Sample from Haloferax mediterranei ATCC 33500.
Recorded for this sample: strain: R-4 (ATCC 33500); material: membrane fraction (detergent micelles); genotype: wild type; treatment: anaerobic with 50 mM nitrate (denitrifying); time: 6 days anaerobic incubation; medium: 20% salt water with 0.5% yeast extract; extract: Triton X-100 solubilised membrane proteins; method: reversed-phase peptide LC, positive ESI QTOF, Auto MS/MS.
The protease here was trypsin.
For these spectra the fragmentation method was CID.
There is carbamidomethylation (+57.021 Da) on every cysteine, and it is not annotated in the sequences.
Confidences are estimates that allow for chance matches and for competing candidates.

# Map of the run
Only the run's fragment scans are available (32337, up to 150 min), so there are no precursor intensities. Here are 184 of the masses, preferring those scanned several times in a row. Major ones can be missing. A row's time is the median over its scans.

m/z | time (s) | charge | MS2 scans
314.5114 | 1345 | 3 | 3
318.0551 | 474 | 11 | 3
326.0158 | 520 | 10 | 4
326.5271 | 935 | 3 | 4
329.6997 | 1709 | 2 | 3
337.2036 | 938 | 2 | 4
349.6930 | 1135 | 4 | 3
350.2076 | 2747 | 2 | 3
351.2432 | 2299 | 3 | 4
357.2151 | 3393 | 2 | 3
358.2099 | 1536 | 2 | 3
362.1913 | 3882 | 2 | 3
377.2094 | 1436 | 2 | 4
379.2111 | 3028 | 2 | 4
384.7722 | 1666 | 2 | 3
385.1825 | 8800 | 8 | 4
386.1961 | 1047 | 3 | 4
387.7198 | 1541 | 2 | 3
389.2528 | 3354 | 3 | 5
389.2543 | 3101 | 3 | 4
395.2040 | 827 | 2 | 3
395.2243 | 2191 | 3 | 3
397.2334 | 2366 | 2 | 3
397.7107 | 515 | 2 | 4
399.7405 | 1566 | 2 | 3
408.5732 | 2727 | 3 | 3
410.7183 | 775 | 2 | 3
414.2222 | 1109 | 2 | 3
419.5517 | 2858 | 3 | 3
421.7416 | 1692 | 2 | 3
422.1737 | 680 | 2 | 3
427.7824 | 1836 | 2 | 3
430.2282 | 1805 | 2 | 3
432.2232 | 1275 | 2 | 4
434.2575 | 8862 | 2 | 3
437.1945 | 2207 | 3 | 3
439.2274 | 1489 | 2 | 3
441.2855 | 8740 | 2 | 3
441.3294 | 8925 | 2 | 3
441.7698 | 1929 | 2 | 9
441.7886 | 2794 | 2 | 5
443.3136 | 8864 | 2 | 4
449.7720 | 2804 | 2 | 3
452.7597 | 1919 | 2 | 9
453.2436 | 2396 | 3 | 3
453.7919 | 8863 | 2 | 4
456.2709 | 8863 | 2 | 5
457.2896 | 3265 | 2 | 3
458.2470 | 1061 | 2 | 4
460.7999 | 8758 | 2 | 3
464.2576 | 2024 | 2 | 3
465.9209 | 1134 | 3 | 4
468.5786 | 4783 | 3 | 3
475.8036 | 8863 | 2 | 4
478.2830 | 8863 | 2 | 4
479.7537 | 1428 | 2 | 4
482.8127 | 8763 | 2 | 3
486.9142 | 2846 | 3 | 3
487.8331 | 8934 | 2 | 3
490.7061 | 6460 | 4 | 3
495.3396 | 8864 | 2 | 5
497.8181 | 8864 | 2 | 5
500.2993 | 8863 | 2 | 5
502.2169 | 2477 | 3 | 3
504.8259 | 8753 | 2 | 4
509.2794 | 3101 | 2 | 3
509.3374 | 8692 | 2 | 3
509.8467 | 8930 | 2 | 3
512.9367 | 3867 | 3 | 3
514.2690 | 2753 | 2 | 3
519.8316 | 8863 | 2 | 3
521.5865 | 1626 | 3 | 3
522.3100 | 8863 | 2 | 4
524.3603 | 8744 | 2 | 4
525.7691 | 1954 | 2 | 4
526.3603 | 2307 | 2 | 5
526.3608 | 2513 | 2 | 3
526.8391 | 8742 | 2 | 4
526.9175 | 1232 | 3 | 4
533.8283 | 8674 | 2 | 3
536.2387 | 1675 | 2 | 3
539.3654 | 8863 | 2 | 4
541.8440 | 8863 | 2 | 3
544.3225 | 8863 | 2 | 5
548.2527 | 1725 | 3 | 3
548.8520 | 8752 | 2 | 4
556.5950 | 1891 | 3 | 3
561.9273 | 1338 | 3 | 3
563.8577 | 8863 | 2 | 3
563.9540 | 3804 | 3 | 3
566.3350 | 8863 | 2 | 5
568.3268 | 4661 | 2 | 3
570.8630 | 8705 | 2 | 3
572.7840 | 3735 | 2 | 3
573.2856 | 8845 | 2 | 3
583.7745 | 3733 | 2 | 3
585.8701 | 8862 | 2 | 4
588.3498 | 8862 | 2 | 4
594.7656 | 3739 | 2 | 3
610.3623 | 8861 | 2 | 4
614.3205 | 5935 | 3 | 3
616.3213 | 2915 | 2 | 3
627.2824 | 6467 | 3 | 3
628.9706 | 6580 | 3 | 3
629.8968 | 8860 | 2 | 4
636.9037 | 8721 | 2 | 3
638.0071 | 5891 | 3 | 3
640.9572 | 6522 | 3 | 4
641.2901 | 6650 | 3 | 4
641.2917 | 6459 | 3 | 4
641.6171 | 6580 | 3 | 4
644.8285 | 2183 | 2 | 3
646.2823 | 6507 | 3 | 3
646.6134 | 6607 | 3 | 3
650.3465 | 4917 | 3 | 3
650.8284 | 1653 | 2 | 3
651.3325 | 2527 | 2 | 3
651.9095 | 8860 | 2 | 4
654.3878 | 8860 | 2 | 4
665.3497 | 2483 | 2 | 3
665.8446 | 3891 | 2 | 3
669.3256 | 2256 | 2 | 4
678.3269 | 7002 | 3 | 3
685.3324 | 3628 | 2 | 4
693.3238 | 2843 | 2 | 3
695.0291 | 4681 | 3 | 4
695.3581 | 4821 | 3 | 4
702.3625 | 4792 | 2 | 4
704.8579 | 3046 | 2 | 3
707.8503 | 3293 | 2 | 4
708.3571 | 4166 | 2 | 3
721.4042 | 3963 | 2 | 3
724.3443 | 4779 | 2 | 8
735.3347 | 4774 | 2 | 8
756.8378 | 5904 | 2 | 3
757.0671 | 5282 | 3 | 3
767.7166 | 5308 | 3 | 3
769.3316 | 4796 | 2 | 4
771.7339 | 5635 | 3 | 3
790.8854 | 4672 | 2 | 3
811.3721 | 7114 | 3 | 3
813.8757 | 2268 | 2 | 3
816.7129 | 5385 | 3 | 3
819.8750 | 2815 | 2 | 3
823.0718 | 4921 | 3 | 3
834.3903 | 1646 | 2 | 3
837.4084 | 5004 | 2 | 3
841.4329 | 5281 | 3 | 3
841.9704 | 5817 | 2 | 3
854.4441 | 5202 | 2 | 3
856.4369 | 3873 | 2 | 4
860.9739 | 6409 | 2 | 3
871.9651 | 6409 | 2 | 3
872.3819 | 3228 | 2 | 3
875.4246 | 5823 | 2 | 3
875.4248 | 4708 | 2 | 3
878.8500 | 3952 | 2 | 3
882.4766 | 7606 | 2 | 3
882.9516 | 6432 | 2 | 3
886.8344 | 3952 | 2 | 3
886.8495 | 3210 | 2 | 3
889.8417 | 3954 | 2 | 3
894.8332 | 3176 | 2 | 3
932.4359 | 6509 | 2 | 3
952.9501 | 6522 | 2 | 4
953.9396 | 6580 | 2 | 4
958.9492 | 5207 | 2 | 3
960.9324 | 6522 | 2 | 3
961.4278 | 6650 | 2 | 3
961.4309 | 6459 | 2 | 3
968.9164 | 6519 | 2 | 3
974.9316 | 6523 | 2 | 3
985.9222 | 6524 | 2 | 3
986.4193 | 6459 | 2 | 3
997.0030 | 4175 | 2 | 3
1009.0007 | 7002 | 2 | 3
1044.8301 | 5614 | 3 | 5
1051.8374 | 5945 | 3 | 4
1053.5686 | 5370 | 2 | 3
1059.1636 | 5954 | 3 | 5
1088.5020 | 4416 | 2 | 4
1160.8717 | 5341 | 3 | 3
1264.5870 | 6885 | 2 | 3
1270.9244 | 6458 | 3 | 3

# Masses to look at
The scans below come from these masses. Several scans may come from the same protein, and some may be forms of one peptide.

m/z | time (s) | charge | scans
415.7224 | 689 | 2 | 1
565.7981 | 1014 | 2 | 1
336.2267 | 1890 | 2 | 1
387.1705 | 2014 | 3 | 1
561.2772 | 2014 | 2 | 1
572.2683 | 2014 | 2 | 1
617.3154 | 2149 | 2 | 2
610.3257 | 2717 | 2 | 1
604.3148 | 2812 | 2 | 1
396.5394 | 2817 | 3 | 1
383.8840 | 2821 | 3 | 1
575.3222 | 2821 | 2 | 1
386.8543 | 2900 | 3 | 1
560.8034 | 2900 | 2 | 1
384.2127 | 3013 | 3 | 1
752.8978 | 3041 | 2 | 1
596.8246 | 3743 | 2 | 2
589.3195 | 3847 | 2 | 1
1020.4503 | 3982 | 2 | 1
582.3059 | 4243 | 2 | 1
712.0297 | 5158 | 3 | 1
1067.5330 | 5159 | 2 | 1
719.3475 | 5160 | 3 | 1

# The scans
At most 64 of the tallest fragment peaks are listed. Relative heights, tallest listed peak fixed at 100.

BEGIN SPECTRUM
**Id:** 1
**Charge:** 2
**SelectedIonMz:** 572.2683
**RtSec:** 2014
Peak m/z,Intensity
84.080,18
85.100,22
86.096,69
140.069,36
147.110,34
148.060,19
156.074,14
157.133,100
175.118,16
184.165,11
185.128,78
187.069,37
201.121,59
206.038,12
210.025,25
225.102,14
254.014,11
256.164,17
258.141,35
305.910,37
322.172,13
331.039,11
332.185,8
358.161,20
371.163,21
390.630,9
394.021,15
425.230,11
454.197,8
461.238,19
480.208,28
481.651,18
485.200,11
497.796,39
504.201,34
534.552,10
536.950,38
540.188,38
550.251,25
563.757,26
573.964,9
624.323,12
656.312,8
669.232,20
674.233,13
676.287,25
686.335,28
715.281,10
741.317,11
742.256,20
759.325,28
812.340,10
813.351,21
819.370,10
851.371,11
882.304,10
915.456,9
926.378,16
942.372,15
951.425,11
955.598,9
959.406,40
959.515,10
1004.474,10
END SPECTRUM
ID: AIAEFEEGQK, carrying a sodium ion in place of a proton (+21.982 Da) at an undetermined site, probability 90%
Source protein: Large ribosomal subunit protein eL21 (rpl21R, I3R877)
Fragment ions: y1+ at 147.110; y4+ at 461.238; y6+ at 759.325; y8+ at 959.406; y8++ at 480.208; b2+ at 185.128; b3+ at 256.164; b7+ at 812.340; y2-NH3+ at 258.141; y6-H2O+ at 741.317; y6-H2O++ at 371.163; y8-NH3+ at 942.372; a2+ at 157.133; parent-NH3++ at 563.757; imm(K-NH3) at 84.080; imm(L/I) at 86.096

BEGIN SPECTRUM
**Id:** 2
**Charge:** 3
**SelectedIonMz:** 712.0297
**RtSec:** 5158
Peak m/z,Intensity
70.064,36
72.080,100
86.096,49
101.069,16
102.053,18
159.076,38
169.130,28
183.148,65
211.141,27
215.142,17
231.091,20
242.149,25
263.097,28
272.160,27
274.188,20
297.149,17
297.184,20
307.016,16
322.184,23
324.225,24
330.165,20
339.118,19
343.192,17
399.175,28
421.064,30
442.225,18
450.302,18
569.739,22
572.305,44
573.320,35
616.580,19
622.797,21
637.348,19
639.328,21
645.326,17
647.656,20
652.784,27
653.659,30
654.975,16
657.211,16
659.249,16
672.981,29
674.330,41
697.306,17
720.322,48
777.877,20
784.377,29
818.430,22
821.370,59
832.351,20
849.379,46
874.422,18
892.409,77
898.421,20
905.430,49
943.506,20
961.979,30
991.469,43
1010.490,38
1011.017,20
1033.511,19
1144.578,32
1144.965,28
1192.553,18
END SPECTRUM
ID: SALTDLGLTAEAVATDSNATGR, probability 90%
Source protein: Uncharacterized protein (C439_11443, M0ISW9)
Fragment ions: y7+ at 720.322; y8+ at 821.370; y9+ at 892.409; y10+ at 991.469; b2+ at 159.076; b3+ at 272.160; b10+ at 943.506; y13-H2O++ at 622.797; int. AVA at 242.149; int. LTD at 330.165; imm(V) at 72.080; imm(L/I) at 86.096

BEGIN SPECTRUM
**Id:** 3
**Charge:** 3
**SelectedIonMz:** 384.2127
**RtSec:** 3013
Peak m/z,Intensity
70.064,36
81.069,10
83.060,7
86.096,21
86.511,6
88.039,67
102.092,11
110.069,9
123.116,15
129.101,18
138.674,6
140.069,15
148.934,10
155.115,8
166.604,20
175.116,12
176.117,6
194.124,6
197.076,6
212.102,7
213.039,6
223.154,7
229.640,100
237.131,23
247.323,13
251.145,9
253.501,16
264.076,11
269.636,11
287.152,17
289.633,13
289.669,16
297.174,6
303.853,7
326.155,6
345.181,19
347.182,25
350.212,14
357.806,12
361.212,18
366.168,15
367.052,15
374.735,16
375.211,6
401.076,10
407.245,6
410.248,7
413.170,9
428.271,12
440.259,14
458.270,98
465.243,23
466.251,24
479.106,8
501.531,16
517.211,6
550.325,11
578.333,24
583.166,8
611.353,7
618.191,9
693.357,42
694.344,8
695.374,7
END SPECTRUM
ID: VHLN(deam)LDPSVR, probability 98%
Source protein: Large ribosomal subunit protein eL21 (rpl21R, I3R877)
Fragment ions: y1+ at 175.116; y3+ at 361.212; y4+ at 458.270; y4++ at 229.640; y5++ at 287.152; b2+ at 237.131; b3+ at 350.212; b4+ at 465.243; b5+ at 578.333; b5++ at 289.669; b6+ at 693.357; b6++ at 347.182; y4-H2O+ at 440.259; imm(P) at 70.064; imm(L/I) at 86.096; imm(D) at 88.039; imm(H) at 110.069

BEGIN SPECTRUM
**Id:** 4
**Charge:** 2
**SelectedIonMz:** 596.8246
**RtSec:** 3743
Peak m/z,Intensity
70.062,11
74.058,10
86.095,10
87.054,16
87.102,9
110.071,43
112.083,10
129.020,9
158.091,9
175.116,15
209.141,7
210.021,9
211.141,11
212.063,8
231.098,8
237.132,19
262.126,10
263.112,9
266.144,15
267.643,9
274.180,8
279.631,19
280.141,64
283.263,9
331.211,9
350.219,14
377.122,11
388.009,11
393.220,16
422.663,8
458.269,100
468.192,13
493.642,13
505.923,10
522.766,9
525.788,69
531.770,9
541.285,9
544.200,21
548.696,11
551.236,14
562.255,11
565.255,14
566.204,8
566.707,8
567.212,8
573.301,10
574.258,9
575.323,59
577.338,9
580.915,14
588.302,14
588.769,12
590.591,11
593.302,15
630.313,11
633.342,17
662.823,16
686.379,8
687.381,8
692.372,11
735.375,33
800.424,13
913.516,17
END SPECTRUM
Compared with scan 3, the neutral mass is about 42.02 Da heavier. Recurring here: scan 3's y1+ and y4+. Moved by the same mass: scan 3's b6+ to 735.375.
ID: (carb)-VHLNLDPSVR, probability 85%
Source protein: Large ribosomal subunit protein eL21 (rpl21R, I3R877)
Fragment ions: y1+ at 175.116; y4+ at 458.269; y5+ at 573.301; y6+ at 686.379; y7+ at 800.424; y8+ at 913.516; y9++ at 525.788; b2+ at 280.141; b3+ at 393.220; b6+ at 735.375; y1-NH3+ at 158.091; b2-H2O+ at 262.126; parent-NH3++ at 588.302; imm(P) at 70.062; imm(L/I) at 86.095; imm(N) at 87.054; imm(H) at 110.071

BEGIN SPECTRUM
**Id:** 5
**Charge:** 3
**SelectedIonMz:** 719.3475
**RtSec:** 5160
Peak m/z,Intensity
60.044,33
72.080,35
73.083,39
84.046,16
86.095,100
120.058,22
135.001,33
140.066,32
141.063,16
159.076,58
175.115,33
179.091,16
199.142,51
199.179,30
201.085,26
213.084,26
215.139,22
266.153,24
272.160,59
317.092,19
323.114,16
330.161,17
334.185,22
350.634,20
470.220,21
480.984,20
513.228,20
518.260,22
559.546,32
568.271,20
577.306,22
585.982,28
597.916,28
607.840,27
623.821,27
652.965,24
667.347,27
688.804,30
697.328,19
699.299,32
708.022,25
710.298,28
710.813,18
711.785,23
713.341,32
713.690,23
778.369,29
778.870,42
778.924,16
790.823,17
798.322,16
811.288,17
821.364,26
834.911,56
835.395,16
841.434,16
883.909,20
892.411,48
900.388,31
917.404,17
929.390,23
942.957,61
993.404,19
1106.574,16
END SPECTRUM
ID: SALTDLGLTAEAVATDSNATGR and a sodium ion in place of a proton (+21.982 Da), position not fixed by the fragments, probability 40%
Source protein: Uncharacterized protein (C439_11443, M0ISW9), if the peptide is right
Fragment ions: y9+ at 892.411; y16++ at 778.369; y17++ at 834.911; y19++ at 942.957; b2+ at 159.076; b3+ at 272.160; y18-NH3++ at 883.909; b5-H2O+ at 470.220; a1+ at 60.044; imm(V) at 72.080; imm(L/I) at 86.095; y16++ isotope at 778.870

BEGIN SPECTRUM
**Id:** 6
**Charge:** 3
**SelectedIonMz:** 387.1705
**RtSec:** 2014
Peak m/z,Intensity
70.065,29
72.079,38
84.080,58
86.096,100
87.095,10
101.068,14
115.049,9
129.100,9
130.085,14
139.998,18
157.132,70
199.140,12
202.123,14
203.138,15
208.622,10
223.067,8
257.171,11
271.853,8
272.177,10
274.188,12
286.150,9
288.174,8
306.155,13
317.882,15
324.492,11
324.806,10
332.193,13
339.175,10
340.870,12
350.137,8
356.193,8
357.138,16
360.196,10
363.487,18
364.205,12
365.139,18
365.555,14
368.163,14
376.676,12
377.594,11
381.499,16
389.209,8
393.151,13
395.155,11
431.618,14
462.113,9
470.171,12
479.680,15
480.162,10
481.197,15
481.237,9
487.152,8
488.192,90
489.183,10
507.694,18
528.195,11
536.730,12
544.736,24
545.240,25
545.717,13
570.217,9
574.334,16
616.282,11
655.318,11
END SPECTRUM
ID: unknown

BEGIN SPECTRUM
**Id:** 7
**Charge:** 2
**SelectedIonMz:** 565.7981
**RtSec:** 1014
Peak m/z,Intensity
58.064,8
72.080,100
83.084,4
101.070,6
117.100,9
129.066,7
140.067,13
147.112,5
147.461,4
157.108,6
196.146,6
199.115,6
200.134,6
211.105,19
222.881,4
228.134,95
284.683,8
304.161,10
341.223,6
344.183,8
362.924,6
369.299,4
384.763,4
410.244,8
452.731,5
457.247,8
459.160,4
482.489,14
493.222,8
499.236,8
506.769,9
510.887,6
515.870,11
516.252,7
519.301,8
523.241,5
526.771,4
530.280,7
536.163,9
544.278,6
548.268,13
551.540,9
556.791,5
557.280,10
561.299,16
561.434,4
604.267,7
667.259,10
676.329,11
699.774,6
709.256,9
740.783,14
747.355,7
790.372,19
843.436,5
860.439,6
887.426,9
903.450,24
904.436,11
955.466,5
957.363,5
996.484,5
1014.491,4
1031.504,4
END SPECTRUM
ID: VQINDGGK(carb)EK, probability 85%
Source protein: Large ribosomal subunit protein eL21 (rpl21R, I3R877)
Fragment ions: y1+ at 147.112; y5+ at 561.299; y6+ at 676.329; y7+ at 790.372; y8+ at 903.450; y9+ at 1031.504; y9++ at 516.252; b2+ at 228.134; b3+ at 341.223; y5-NH3+ at 544.278; y9-NH3+ at 1014.491; b2-NH3+ at 211.105; parent-H2O++ at 556.791; parent-NH3++ at 557.280; imm(V) at 72.080; imm(Q) at 101.070

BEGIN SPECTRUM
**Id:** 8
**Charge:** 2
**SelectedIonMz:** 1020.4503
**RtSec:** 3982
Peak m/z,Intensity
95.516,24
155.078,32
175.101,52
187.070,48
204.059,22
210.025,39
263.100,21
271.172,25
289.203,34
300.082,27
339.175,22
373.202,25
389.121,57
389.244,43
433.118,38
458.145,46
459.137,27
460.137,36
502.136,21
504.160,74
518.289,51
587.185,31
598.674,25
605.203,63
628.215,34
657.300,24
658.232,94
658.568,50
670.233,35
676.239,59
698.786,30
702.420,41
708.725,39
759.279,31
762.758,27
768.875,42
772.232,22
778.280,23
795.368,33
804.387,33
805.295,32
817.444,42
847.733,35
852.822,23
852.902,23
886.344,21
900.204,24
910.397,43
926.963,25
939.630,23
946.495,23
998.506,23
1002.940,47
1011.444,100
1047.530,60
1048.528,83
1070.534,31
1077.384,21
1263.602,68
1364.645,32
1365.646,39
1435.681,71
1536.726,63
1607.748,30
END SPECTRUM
ID: DSDDATATSETEDALETLR, probability 99%
Source protein: SHOCT domain-containing protein (HFX_0639, I3R2A3)
Fragment ions: y3+ at 389.244; y4+ at 518.289; y6+ at 702.420; y7+ at 817.444; y8+ at 946.495; y9+ at 1047.530; y11+ at 1263.602; y12+ at 1364.645; y13+ at 1435.681; y14+ at 1536.726; y14++ at 768.875; y15+ at 1607.748; y15++ at 804.387; b4+ at 433.118; b5+ at 504.160; b6+ at 605.203; b7+ at 676.239; y2-NH3+ at 271.172; y16-H2O++ at 852.902; y17-H2O++ at 910.397; b3-H2O+ at 300.082; b6-H2O+ at 587.185; b7-H2O+ at 658.232; b8-H2O+ at 759.279; parent-H2O++ at 1011.444; int. DA at 187.070; y12+ isotope at 1365.646

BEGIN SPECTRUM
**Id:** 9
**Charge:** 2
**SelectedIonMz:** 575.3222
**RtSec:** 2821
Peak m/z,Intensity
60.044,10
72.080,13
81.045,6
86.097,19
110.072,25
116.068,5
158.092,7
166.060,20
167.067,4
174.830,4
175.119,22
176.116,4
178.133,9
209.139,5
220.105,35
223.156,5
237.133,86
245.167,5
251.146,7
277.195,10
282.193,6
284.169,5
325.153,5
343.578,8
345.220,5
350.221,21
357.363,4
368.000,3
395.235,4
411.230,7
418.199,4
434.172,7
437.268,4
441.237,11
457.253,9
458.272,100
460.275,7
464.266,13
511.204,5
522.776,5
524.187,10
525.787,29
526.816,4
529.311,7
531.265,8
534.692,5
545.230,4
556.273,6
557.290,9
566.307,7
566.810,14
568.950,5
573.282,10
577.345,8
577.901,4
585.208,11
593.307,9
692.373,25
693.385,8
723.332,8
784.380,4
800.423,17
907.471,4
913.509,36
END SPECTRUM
Against scan 3, the neutral mass is about 0.99 Da lighter. The peaks in common include that scan's b2+, b3+, y1+ and y4+. Moved by the same mass: that scan's b4+ to 464.266, b5+ to 577.345, b6+ to 692.373.
ID: VHLNLDPSVR, probability 99%
Source protein: Large ribosomal subunit protein eL21 (rpl21R, I3R877)
Fragment ions: y1+ at 175.119; y4+ at 458.272; y7+ at 800.423; y8+ at 913.509; y8++ at 457.253; y9++ at 525.787; b2+ at 237.133; b3+ at 350.221; b4+ at 464.266; b5+ at 577.345; b6+ at 692.373; y1-NH3+ at 158.092; y5-NH3+ at 556.273; a2+ at 209.139; parent-H2O++ at 566.307; parent-NH3++ at 566.810; imm(S) at 60.044; imm(V) at 72.080; imm(L/I) at 86.097; imm(H) at 110.072

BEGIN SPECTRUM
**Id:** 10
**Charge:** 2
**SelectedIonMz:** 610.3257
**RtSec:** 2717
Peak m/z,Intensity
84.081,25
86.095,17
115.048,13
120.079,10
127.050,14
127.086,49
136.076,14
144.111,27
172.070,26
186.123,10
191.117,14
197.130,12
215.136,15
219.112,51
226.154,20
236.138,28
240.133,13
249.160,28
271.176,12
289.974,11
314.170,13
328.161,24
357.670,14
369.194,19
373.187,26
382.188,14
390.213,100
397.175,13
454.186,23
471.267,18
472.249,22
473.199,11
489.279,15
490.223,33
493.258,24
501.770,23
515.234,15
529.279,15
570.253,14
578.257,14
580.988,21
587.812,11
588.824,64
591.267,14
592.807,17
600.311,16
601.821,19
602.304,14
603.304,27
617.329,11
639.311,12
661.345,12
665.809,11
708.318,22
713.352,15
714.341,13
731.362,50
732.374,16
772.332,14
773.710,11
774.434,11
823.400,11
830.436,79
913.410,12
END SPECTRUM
ID: AFK(carb)VQINDGGK, probability 90%
Source protein: Large ribosomal subunit protein eL21 (rpl21R, I3R877)
Fragment ions: y5+ at 490.223; y6+ at 603.304; y7+ at 731.362; y8+ at 830.436; b2+ at 219.112; b3+ at 390.213; b4+ at 489.279; b5+ at 617.329; y2-H2O+ at 186.123; y5-NH3+ at 473.199; y7-H2O+ at 713.352; y7-NH3+ at 714.341; y7-NH3++ at 357.670; b3-NH3+ at 373.187; b4-H2O+ at 471.267; b4-NH3+ at 472.249; b5-NH3+ at 600.311; a2+ at 191.117; parent-NH3++ at 601.821; int. GG at 115.048; int. K(carb)V at 271.176; imm(K-NH3) at 84.081; imm(L/I) at 86.095; imm(F) at 120.079

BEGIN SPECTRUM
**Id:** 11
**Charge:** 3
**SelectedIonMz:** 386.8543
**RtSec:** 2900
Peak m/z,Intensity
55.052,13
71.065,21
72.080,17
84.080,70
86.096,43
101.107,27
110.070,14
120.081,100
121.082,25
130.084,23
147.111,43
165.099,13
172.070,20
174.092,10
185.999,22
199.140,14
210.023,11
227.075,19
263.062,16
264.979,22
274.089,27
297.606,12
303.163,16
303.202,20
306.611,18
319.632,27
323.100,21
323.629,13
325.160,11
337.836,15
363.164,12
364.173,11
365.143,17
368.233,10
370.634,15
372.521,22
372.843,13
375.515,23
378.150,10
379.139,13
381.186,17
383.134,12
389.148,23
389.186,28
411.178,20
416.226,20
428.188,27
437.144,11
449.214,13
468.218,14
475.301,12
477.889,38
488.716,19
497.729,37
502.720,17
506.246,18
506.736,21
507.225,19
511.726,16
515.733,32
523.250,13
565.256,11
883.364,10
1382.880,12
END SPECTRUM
ID: FNGLTGEVVGK + a calcium ion in place of two protons (+37.947 Da) (site open), probability 30%
Source protein: Large ribosomal subunit protein eL21 (rpl21R, I3R877), if the peptide is right
Fragment ions: y1+ at 147.111; y3+ at 303.202; y7++ at 364.173; y9++ at 449.214; y10++ at 506.246; y10-NH3++ at 497.729; imm(V) at 72.080; imm(K-NH3) at 84.080; imm(L/I) at 86.096; imm(K) at 101.107; imm(F) at 120.081

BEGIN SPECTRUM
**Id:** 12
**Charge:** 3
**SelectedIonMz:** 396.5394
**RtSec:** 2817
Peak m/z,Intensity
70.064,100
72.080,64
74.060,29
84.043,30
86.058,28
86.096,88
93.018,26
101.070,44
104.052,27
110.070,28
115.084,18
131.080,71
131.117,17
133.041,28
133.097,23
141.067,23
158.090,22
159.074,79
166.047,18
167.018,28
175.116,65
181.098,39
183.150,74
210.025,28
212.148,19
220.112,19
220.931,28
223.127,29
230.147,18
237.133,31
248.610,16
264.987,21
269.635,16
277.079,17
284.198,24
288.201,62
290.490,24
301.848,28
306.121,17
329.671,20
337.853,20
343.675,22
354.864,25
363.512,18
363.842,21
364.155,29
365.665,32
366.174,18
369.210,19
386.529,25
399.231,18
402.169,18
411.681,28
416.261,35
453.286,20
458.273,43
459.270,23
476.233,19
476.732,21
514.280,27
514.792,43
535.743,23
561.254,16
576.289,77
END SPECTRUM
ID: not identified

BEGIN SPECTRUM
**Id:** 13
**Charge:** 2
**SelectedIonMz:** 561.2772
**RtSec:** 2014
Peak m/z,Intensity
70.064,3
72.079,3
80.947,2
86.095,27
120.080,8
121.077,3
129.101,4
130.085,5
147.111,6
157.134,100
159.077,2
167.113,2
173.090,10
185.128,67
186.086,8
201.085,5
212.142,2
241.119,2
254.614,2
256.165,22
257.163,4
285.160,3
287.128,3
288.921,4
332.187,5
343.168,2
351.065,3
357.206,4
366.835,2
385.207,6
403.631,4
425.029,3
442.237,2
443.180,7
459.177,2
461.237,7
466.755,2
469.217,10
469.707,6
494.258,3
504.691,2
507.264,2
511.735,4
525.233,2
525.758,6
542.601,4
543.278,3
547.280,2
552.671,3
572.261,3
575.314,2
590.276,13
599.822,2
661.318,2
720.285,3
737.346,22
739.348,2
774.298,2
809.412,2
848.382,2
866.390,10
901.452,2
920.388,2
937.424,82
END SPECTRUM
Compared with scan 1, the neutral mass is about 21.98 Da lighter. Shared peaks include that scan's b2+, b3+, y1+ and y4+. Moved by the same mass, divided by the ion's charge: scan 1's y6+ to 737.346, y8+ to 937.424, y8++ to 469.217.
ID: AIAEFEEGQK, probability 99%
Source protein: Large ribosomal subunit protein eL21 (rpl21R, I3R877)
Fragment ions: y1+ at 147.111; y4+ at 461.237; y5+ at 590.276; y6+ at 737.346; y7+ at 866.390; y8+ at 937.424; y8++ at 469.217; y9++ at 525.758; b2+ at 185.128; b3+ at 256.165; b4+ at 385.207; b6+ at 661.318; y1-H2O+ at 129.101; y1-NH3+ at 130.085; y5-H2O+ at 572.261; y5-NH3++ at 287.128; y7-H2O+ at 848.382; y8-NH3+ at 920.388; a2+ at 157.134; int. AE-CO at 173.090; int. GQ at 186.086; int. AE at 201.085; imm(L/I) at 86.095; imm(F) at 120.080

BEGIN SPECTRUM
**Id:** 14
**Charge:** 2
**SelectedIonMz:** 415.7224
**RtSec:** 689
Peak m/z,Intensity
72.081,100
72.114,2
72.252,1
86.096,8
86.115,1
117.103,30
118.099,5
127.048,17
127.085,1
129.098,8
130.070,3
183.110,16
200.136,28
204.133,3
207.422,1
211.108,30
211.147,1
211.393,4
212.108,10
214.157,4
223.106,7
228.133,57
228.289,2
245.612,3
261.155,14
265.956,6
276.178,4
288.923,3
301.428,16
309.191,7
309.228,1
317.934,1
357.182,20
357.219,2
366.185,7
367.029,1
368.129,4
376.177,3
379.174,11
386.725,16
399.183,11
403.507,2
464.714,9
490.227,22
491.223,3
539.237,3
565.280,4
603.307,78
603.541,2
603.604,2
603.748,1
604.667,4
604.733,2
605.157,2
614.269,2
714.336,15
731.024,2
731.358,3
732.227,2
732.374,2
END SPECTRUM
Compared with scan 7, this peptide measures about 300.15 Da lighter. Recurring here: that scan's b2+. Shifted by that mass: that scan's y5+ to 261.155 (y3+ here), y6+ to 376.177 (y4+ here), y7+ to 490.227 (y5+ here), y8+ to 603.307 (y6+ here), y9+ to 731.358 (y7+ here).
ID: VQINDGGK, probability 99%
Source protein: Large ribosomal subunit protein eL21 (rpl21R, I3R877)
Fragment ions: y2+ at 204.133; y3+ at 261.155; y4+ at 376.177; y5+ at 490.227; y5++ at 245.612; y6+ at 603.307; y7+ at 731.358; y7++ at 366.185; b2+ at 228.133; y7-NH3+ at 714.336; y7-H2O++ at 357.182; b2-NH3+ at 211.108; a2+ at 200.136; imm(V) at 72.081; imm(L/I) at 86.096

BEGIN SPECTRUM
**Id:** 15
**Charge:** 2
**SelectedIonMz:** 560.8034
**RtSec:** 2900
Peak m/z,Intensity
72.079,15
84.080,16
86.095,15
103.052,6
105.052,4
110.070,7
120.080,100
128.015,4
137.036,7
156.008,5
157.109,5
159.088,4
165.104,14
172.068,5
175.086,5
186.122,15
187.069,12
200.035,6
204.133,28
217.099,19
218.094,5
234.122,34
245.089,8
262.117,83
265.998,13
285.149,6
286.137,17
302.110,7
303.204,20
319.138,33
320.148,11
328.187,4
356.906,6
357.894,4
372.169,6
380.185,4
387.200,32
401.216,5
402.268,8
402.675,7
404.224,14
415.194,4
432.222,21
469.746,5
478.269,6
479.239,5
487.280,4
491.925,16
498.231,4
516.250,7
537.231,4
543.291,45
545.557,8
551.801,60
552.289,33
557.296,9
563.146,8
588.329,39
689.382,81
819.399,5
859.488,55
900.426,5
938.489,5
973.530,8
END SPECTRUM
ID: FNGLTGEVVGK, probability 99%
Source protein: Large ribosomal subunit protein eL21 (rpl21R, I3R877)
Fragment ions: y2+ at 204.133; y3+ at 303.204; y4+ at 402.268; y6+ at 588.329; y7+ at 689.382; y9+ at 859.488; y10+ at 973.530; b2+ at 262.117; b3+ at 319.138; b4+ at 432.222; y2-H2O+ at 186.122; y10-H2O++ at 478.269; b2-NH3+ at 245.089; b3-NH3+ at 302.110; b4-NH3+ at 415.194; b5-NH3+ at 516.250; b9-NH3+ at 900.426; a2+ at 234.122; a4+ at 404.224; parent-H2O++ at 551.801; parent-NH3++ at 552.289; int. GE at 187.069; int. GEV at 286.137; int. EVV at 328.187; imm(V) at 72.079; imm(K-NH3) at 84.080; imm(L/I) at 86.095; imm(F) at 120.080

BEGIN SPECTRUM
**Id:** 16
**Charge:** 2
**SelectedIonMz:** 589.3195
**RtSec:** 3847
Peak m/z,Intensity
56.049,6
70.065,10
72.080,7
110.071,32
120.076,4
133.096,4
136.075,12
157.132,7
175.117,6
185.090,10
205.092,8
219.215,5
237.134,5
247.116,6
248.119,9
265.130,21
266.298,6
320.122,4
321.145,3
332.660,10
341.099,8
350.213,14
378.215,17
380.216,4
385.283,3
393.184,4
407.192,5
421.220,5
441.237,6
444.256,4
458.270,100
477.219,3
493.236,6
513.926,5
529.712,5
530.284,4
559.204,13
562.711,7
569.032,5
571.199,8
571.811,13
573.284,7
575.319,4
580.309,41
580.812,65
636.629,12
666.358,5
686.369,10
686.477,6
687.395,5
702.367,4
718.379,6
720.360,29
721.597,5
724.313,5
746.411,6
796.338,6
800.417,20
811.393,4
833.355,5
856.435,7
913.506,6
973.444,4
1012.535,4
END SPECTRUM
ID: (fo)-VHLNLDPSVR, probability 25%
Source protein: Large ribosomal subunit protein eL21 (rpl21R, I3R877), if the peptide is right
Fragment ions: y1+ at 175.117; y4+ at 458.270; y7+ at 800.417; y8+ at 913.506; b2+ at 265.130; b3+ at 378.215; b6+ at 720.360; y4-NH3+ at 441.237; b2-H2O+ at 247.116; b6-H2O+ at 702.367; a2+ at 237.134; a3+ at 350.213; parent-H2O++ at 580.309; parent-NH3++ at 580.812; int. PS at 185.090; imm(P) at 70.065; imm(V) at 72.080; imm(H) at 110.071

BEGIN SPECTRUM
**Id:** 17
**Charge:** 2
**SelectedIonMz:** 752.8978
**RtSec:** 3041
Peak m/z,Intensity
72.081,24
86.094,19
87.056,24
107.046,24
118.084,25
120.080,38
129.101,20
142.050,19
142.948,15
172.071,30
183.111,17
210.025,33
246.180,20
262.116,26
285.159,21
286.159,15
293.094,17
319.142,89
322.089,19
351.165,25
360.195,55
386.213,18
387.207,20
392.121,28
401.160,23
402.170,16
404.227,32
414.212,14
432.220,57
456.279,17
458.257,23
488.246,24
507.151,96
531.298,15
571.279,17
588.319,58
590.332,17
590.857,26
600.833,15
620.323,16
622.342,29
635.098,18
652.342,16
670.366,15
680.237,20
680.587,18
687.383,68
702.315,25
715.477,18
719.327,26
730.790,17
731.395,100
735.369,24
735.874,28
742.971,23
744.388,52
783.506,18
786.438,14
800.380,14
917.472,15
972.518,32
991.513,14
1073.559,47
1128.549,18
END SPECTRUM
Against scan 15, the neutral mass is about 384.19 Da heavier. Shared peaks include scan 15's b2+, b3+ and b4+. Moved by the same mass: that scan's y2+ to 588.319 (y5+ here), y3+ to 687.383 (y6+ here), y6+ to 972.518 (y9+ here), y7+ to 1073.559 (y10+ here).
ID: FNGLTGEVVGK(carb)QGR, probability 90%
Source protein: Large ribosomal subunit protein eL21 (rpl21R, I3R877)
Fragment ions: y3+ at 360.195; y4+ at 531.298; y5+ at 588.319; y6+ at 687.383; y8++ at 458.257; y9+ at 972.518; y10+ at 1073.559; y12++ at 622.342; b2+ at 262.116; b3+ at 319.142; b4+ at 432.220; b7+ at 719.327; b9+ at 917.472; y6-NH3+ at 670.366; b4-H2O+ at 414.212; b7-NH3+ at 702.315; b8-H2O+ at 800.380; b11-NH3+ at 1128.549; a4+ at 404.227; parent-NH3++ at 744.388; int. NG at 172.071; imm(V) at 72.081; imm(L/I) at 86.094; imm(N) at 87.056; imm(F) at 120.080

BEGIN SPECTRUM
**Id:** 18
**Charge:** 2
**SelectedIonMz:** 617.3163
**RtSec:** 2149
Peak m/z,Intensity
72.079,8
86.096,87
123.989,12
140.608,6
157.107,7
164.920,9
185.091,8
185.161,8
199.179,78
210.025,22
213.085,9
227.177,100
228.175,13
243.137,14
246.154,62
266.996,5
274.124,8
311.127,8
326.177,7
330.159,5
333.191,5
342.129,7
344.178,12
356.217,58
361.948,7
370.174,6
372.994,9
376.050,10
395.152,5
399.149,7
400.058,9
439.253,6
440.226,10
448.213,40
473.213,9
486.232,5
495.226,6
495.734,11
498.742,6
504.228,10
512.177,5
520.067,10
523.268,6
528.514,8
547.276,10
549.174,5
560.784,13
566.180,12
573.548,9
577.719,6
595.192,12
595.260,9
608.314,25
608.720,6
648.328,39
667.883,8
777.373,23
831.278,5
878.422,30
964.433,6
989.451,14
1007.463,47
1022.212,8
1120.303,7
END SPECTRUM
ID: LLETETVSDAR, probability 90%
Source protein: SHOCT domain-containing protein (HFX_0639, I3R2A3)
Fragment ions: y2+ at 246.154; y4+ at 448.213; y5+ at 547.276; y6+ at 648.328; y7+ at 777.373; y8+ at 878.422; y9+ at 1007.463; y9++ at 504.228; y10++ at 560.784; b2+ at 227.177; b3+ at 356.217; y1-H2O+ at 157.107; y9-H2O+ at 989.451; y9-H2O++ at 495.226; b4-H2O+ at 439.253; a2+ at 199.179; parent-H2O++ at 608.314; int. LET at 344.178; imm(V) at 72.079; imm(L/I) at 86.096

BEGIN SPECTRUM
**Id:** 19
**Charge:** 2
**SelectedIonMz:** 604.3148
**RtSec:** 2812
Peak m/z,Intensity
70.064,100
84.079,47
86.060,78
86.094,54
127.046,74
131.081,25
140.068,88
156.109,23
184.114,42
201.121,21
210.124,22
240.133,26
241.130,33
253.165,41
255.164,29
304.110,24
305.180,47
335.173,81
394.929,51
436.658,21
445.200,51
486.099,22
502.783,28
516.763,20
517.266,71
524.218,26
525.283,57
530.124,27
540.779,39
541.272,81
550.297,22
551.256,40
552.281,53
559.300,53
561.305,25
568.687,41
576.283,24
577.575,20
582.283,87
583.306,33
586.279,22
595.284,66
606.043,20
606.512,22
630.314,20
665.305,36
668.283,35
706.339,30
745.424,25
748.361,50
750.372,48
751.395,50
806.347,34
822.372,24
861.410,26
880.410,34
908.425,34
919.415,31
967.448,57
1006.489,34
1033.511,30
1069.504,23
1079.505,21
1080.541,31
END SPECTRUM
ID: not identified

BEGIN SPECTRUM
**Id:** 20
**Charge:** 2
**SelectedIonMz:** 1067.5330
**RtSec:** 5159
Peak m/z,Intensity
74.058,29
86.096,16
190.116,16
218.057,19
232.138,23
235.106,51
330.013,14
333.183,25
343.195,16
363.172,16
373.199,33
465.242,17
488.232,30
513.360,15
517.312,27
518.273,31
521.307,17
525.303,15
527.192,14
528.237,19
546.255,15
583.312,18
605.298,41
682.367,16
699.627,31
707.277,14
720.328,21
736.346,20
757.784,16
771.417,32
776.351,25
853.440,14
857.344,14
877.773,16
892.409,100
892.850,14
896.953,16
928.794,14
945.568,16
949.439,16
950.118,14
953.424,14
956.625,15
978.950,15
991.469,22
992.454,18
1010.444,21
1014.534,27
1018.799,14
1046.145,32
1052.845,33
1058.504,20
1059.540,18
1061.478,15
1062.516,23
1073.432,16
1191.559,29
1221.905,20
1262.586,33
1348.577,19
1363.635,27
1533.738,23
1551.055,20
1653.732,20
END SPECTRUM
Same neutral mass as scan 2, in a different charge state and at about the same time. Recurring here: scan 2's y7+, y9+ and y10+.
ID: SALTDLGLTAEAVATDSNATGR, probability 99%
Source protein: Uncharacterized protein (C439_11443, M0ISW9)
Fragment ions: y2+ at 232.138; y3+ at 333.183; y5+ at 518.273; y6+ at 605.298; y7+ at 720.328; y9+ at 892.409; y10+ at 991.469; y11+ at 1062.516; y12+ at 1191.559; y13+ at 1262.586; y14+ at 1363.635; y16+ at 1533.738; b4+ at 373.199; b5+ at 488.232; b8+ at 771.417; b6-H2O+ at 583.312; parent-H2O++ at 1058.504; int. GLTA at 343.195; imm(L/I) at 86.096

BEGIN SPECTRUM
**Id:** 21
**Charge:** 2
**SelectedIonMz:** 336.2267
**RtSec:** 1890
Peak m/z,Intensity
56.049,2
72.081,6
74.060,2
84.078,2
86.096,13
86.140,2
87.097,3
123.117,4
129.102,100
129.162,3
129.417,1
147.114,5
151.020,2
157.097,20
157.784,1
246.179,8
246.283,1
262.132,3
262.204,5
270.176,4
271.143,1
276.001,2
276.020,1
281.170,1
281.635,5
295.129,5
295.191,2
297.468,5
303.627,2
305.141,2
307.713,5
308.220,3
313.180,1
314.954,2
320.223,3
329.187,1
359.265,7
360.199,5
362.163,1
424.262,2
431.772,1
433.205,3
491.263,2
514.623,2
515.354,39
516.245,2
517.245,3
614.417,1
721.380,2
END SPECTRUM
ID: GVGVIVK, probability 90%
Source protein: Uncharacterized protein (C439_11443, M0ISW9)
Fragment ions: y1+ at 147.114; y2+ at 246.179; y3+ at 359.265; y5+ at 515.354; y6+ at 614.417; y6++ at 307.713; b2+ at 157.097; a2+ at 129.102; imm(V) at 72.081; imm(L/I) at 86.096

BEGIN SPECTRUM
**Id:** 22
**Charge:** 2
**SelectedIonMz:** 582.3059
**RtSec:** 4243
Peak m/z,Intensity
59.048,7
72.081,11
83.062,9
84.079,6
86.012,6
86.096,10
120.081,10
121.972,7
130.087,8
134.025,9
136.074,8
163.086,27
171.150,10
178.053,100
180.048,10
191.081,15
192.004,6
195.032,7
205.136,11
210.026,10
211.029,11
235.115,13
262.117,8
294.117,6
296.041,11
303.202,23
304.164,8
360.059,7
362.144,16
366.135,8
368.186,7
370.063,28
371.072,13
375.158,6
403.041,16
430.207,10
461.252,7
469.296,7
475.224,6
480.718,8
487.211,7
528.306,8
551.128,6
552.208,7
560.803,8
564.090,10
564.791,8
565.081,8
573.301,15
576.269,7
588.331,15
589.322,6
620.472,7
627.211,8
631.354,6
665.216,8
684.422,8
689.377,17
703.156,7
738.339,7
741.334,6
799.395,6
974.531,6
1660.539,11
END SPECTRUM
Against scan 15, the neutral mass is about 43.00 Da heavier. Shared peaks include that scan's y3+, y6+ and y7+. Moved by the same mass: scan 15's b3+ to 362.144, b4+ to 475.224.
ID: (carb)-FNGLTGEVVGK, probability 90%
Source protein: Large ribosomal subunit protein eL21 (rpl21R, I3R877)
Fragment ions: y3+ at 303.202; y6+ at 588.331; y7+ at 689.377; b1+ at 191.081; b3+ at 362.144; b4+ at 475.224; b5+ at 576.269; y1-NH3+ at 130.087; a1+ at 163.086; parent-H2O++ at 573.301; imm(V) at 72.081; imm(K-NH3) at 84.079; imm(L/I) at 86.096; imm(F) at 120.081

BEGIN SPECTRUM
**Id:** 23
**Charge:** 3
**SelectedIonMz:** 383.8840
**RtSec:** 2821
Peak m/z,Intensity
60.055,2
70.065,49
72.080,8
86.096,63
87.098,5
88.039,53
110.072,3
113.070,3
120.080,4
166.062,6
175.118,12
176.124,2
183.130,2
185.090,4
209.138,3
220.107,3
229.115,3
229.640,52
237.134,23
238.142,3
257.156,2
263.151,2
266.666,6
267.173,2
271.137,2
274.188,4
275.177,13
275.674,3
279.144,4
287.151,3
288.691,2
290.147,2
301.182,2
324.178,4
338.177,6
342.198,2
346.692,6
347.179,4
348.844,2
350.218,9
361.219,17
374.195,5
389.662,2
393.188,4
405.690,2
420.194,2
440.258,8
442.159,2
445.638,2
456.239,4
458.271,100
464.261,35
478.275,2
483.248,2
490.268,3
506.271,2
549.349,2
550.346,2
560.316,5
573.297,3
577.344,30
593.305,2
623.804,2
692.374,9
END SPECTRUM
Same neutral mass as scan 9, in a different charge state and at about the same time. Recurring here: that scan's b2+, b3+, b4+, b5+, b6+, y1+ and y4+.
ID: VHLNLDPSVR, probability 99%
Source protein: Large ribosomal subunit protein eL21 (rpl21R, I3R877)
Fragment ions: y1+ at 175.118; y2+ at 274.188; y3+ at 361.219; y4+ at 458.271; y4++ at 229.640; y5+ at 573.297; y5++ at 287.151; b2+ at 237.134; b3+ at 350.218; b4+ at 464.261; b5+ at 577.344; b6+ at 692.374; b6++ at 346.692; y4-H2O+ at 440.258; b5-NH3+ at 560.316; b6-NH3++ at 338.177; a2+ at 209.138; a5+ at 549.349; int. PS at 185.090; int. HLNL at 478.275; imm(P) at 70.065; imm(V) at 72.080; imm(L/I) at 86.096; imm(D) at 88.039; imm(H) at 110.072; imm(L/I) isotope at 87.098

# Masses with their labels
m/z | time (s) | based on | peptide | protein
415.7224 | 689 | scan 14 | VQINDGGK | rpl21R
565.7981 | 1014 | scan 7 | VQINDGGK(carb)EK | rpl21R
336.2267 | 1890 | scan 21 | GVGVIVK | Uncharacterized protein (M0ISW9)
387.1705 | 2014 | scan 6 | no label | -
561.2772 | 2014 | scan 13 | AIAEFEEGQK | rpl21R
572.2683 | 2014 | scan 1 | AIAEFEEGQK plus a sodium ion in place of a proton (+21.982 Da), site not determined | rpl21R
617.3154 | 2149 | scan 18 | LLETETVSDAR | SHOCT domain-containing protein (I3R2A3)
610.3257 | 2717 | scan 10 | AFK(carb)VQINDGGK | rpl21R
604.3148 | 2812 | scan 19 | no label | -
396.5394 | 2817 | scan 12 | no label | -
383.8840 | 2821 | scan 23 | VHLNLDPSVR | rpl21R
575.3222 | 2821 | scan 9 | VHLNLDPSVR | rpl21R
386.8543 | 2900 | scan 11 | FNGLTGEVVGK with a calcium ion in place of two protons (+37.947 Da); the site is not settled (only a guess) | rpl21R, if the peptide is right
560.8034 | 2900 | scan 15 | FNGLTGEVVGK | rpl21R
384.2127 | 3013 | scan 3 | VHLN(deam)LDPSVR | rpl21R
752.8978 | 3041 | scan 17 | FNGLTGEVVGK(carb)QGR | rpl21R
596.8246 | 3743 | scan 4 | (carb)-VHLNLDPSVR | rpl21R
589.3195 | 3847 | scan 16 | (fo)-VHLNLDPSVR (only a guess) | rpl21R, if the peptide is right
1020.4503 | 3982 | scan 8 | DSDDATATSETEDALETLR | SHOCT domain-containing protein (I3R2A3)
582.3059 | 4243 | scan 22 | (carb)-FNGLTGEVVGK | rpl21R
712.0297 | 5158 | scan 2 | SALTDLGLTAEAVATDSNATGR | Uncharacterized protein (M0ISW9)
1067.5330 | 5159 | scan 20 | SALTDLGLTAEAVATDSNATGR | Uncharacterized protein (M0ISW9)
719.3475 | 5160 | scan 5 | SALTDLGLTAEAVATDSNATGR with a sodium ion in place of a proton (+21.982 Da); the site is not settled (only a guess) | Uncharacterized protein (M0ISW9), if the peptide is right

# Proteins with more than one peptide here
- Scans 1, 3, 4, 7, 9, 10, 13, 14, 15, 17, 22 and 23: 7 peptides of Large ribosomal subunit protein eL21 (rpl21R, I3R877). These scans cover residues 30-49 and 57-83 of its 96 residues. Scans 11 and 16 may belong here too.
- Scans 2, 20 and 21: 2 peptides of Uncharacterized protein (C439_11443, M0ISW9). These scans cover residues 62-68 and 73-94 of its 108 residues. Scan 5 may belong here too.
- Scans 8 and 18: 2 peptides of SHOCT domain-containing protein (HFX_0639, I3R2A3). These scans cover residues 73-91 and 111-121 of its 143 residues.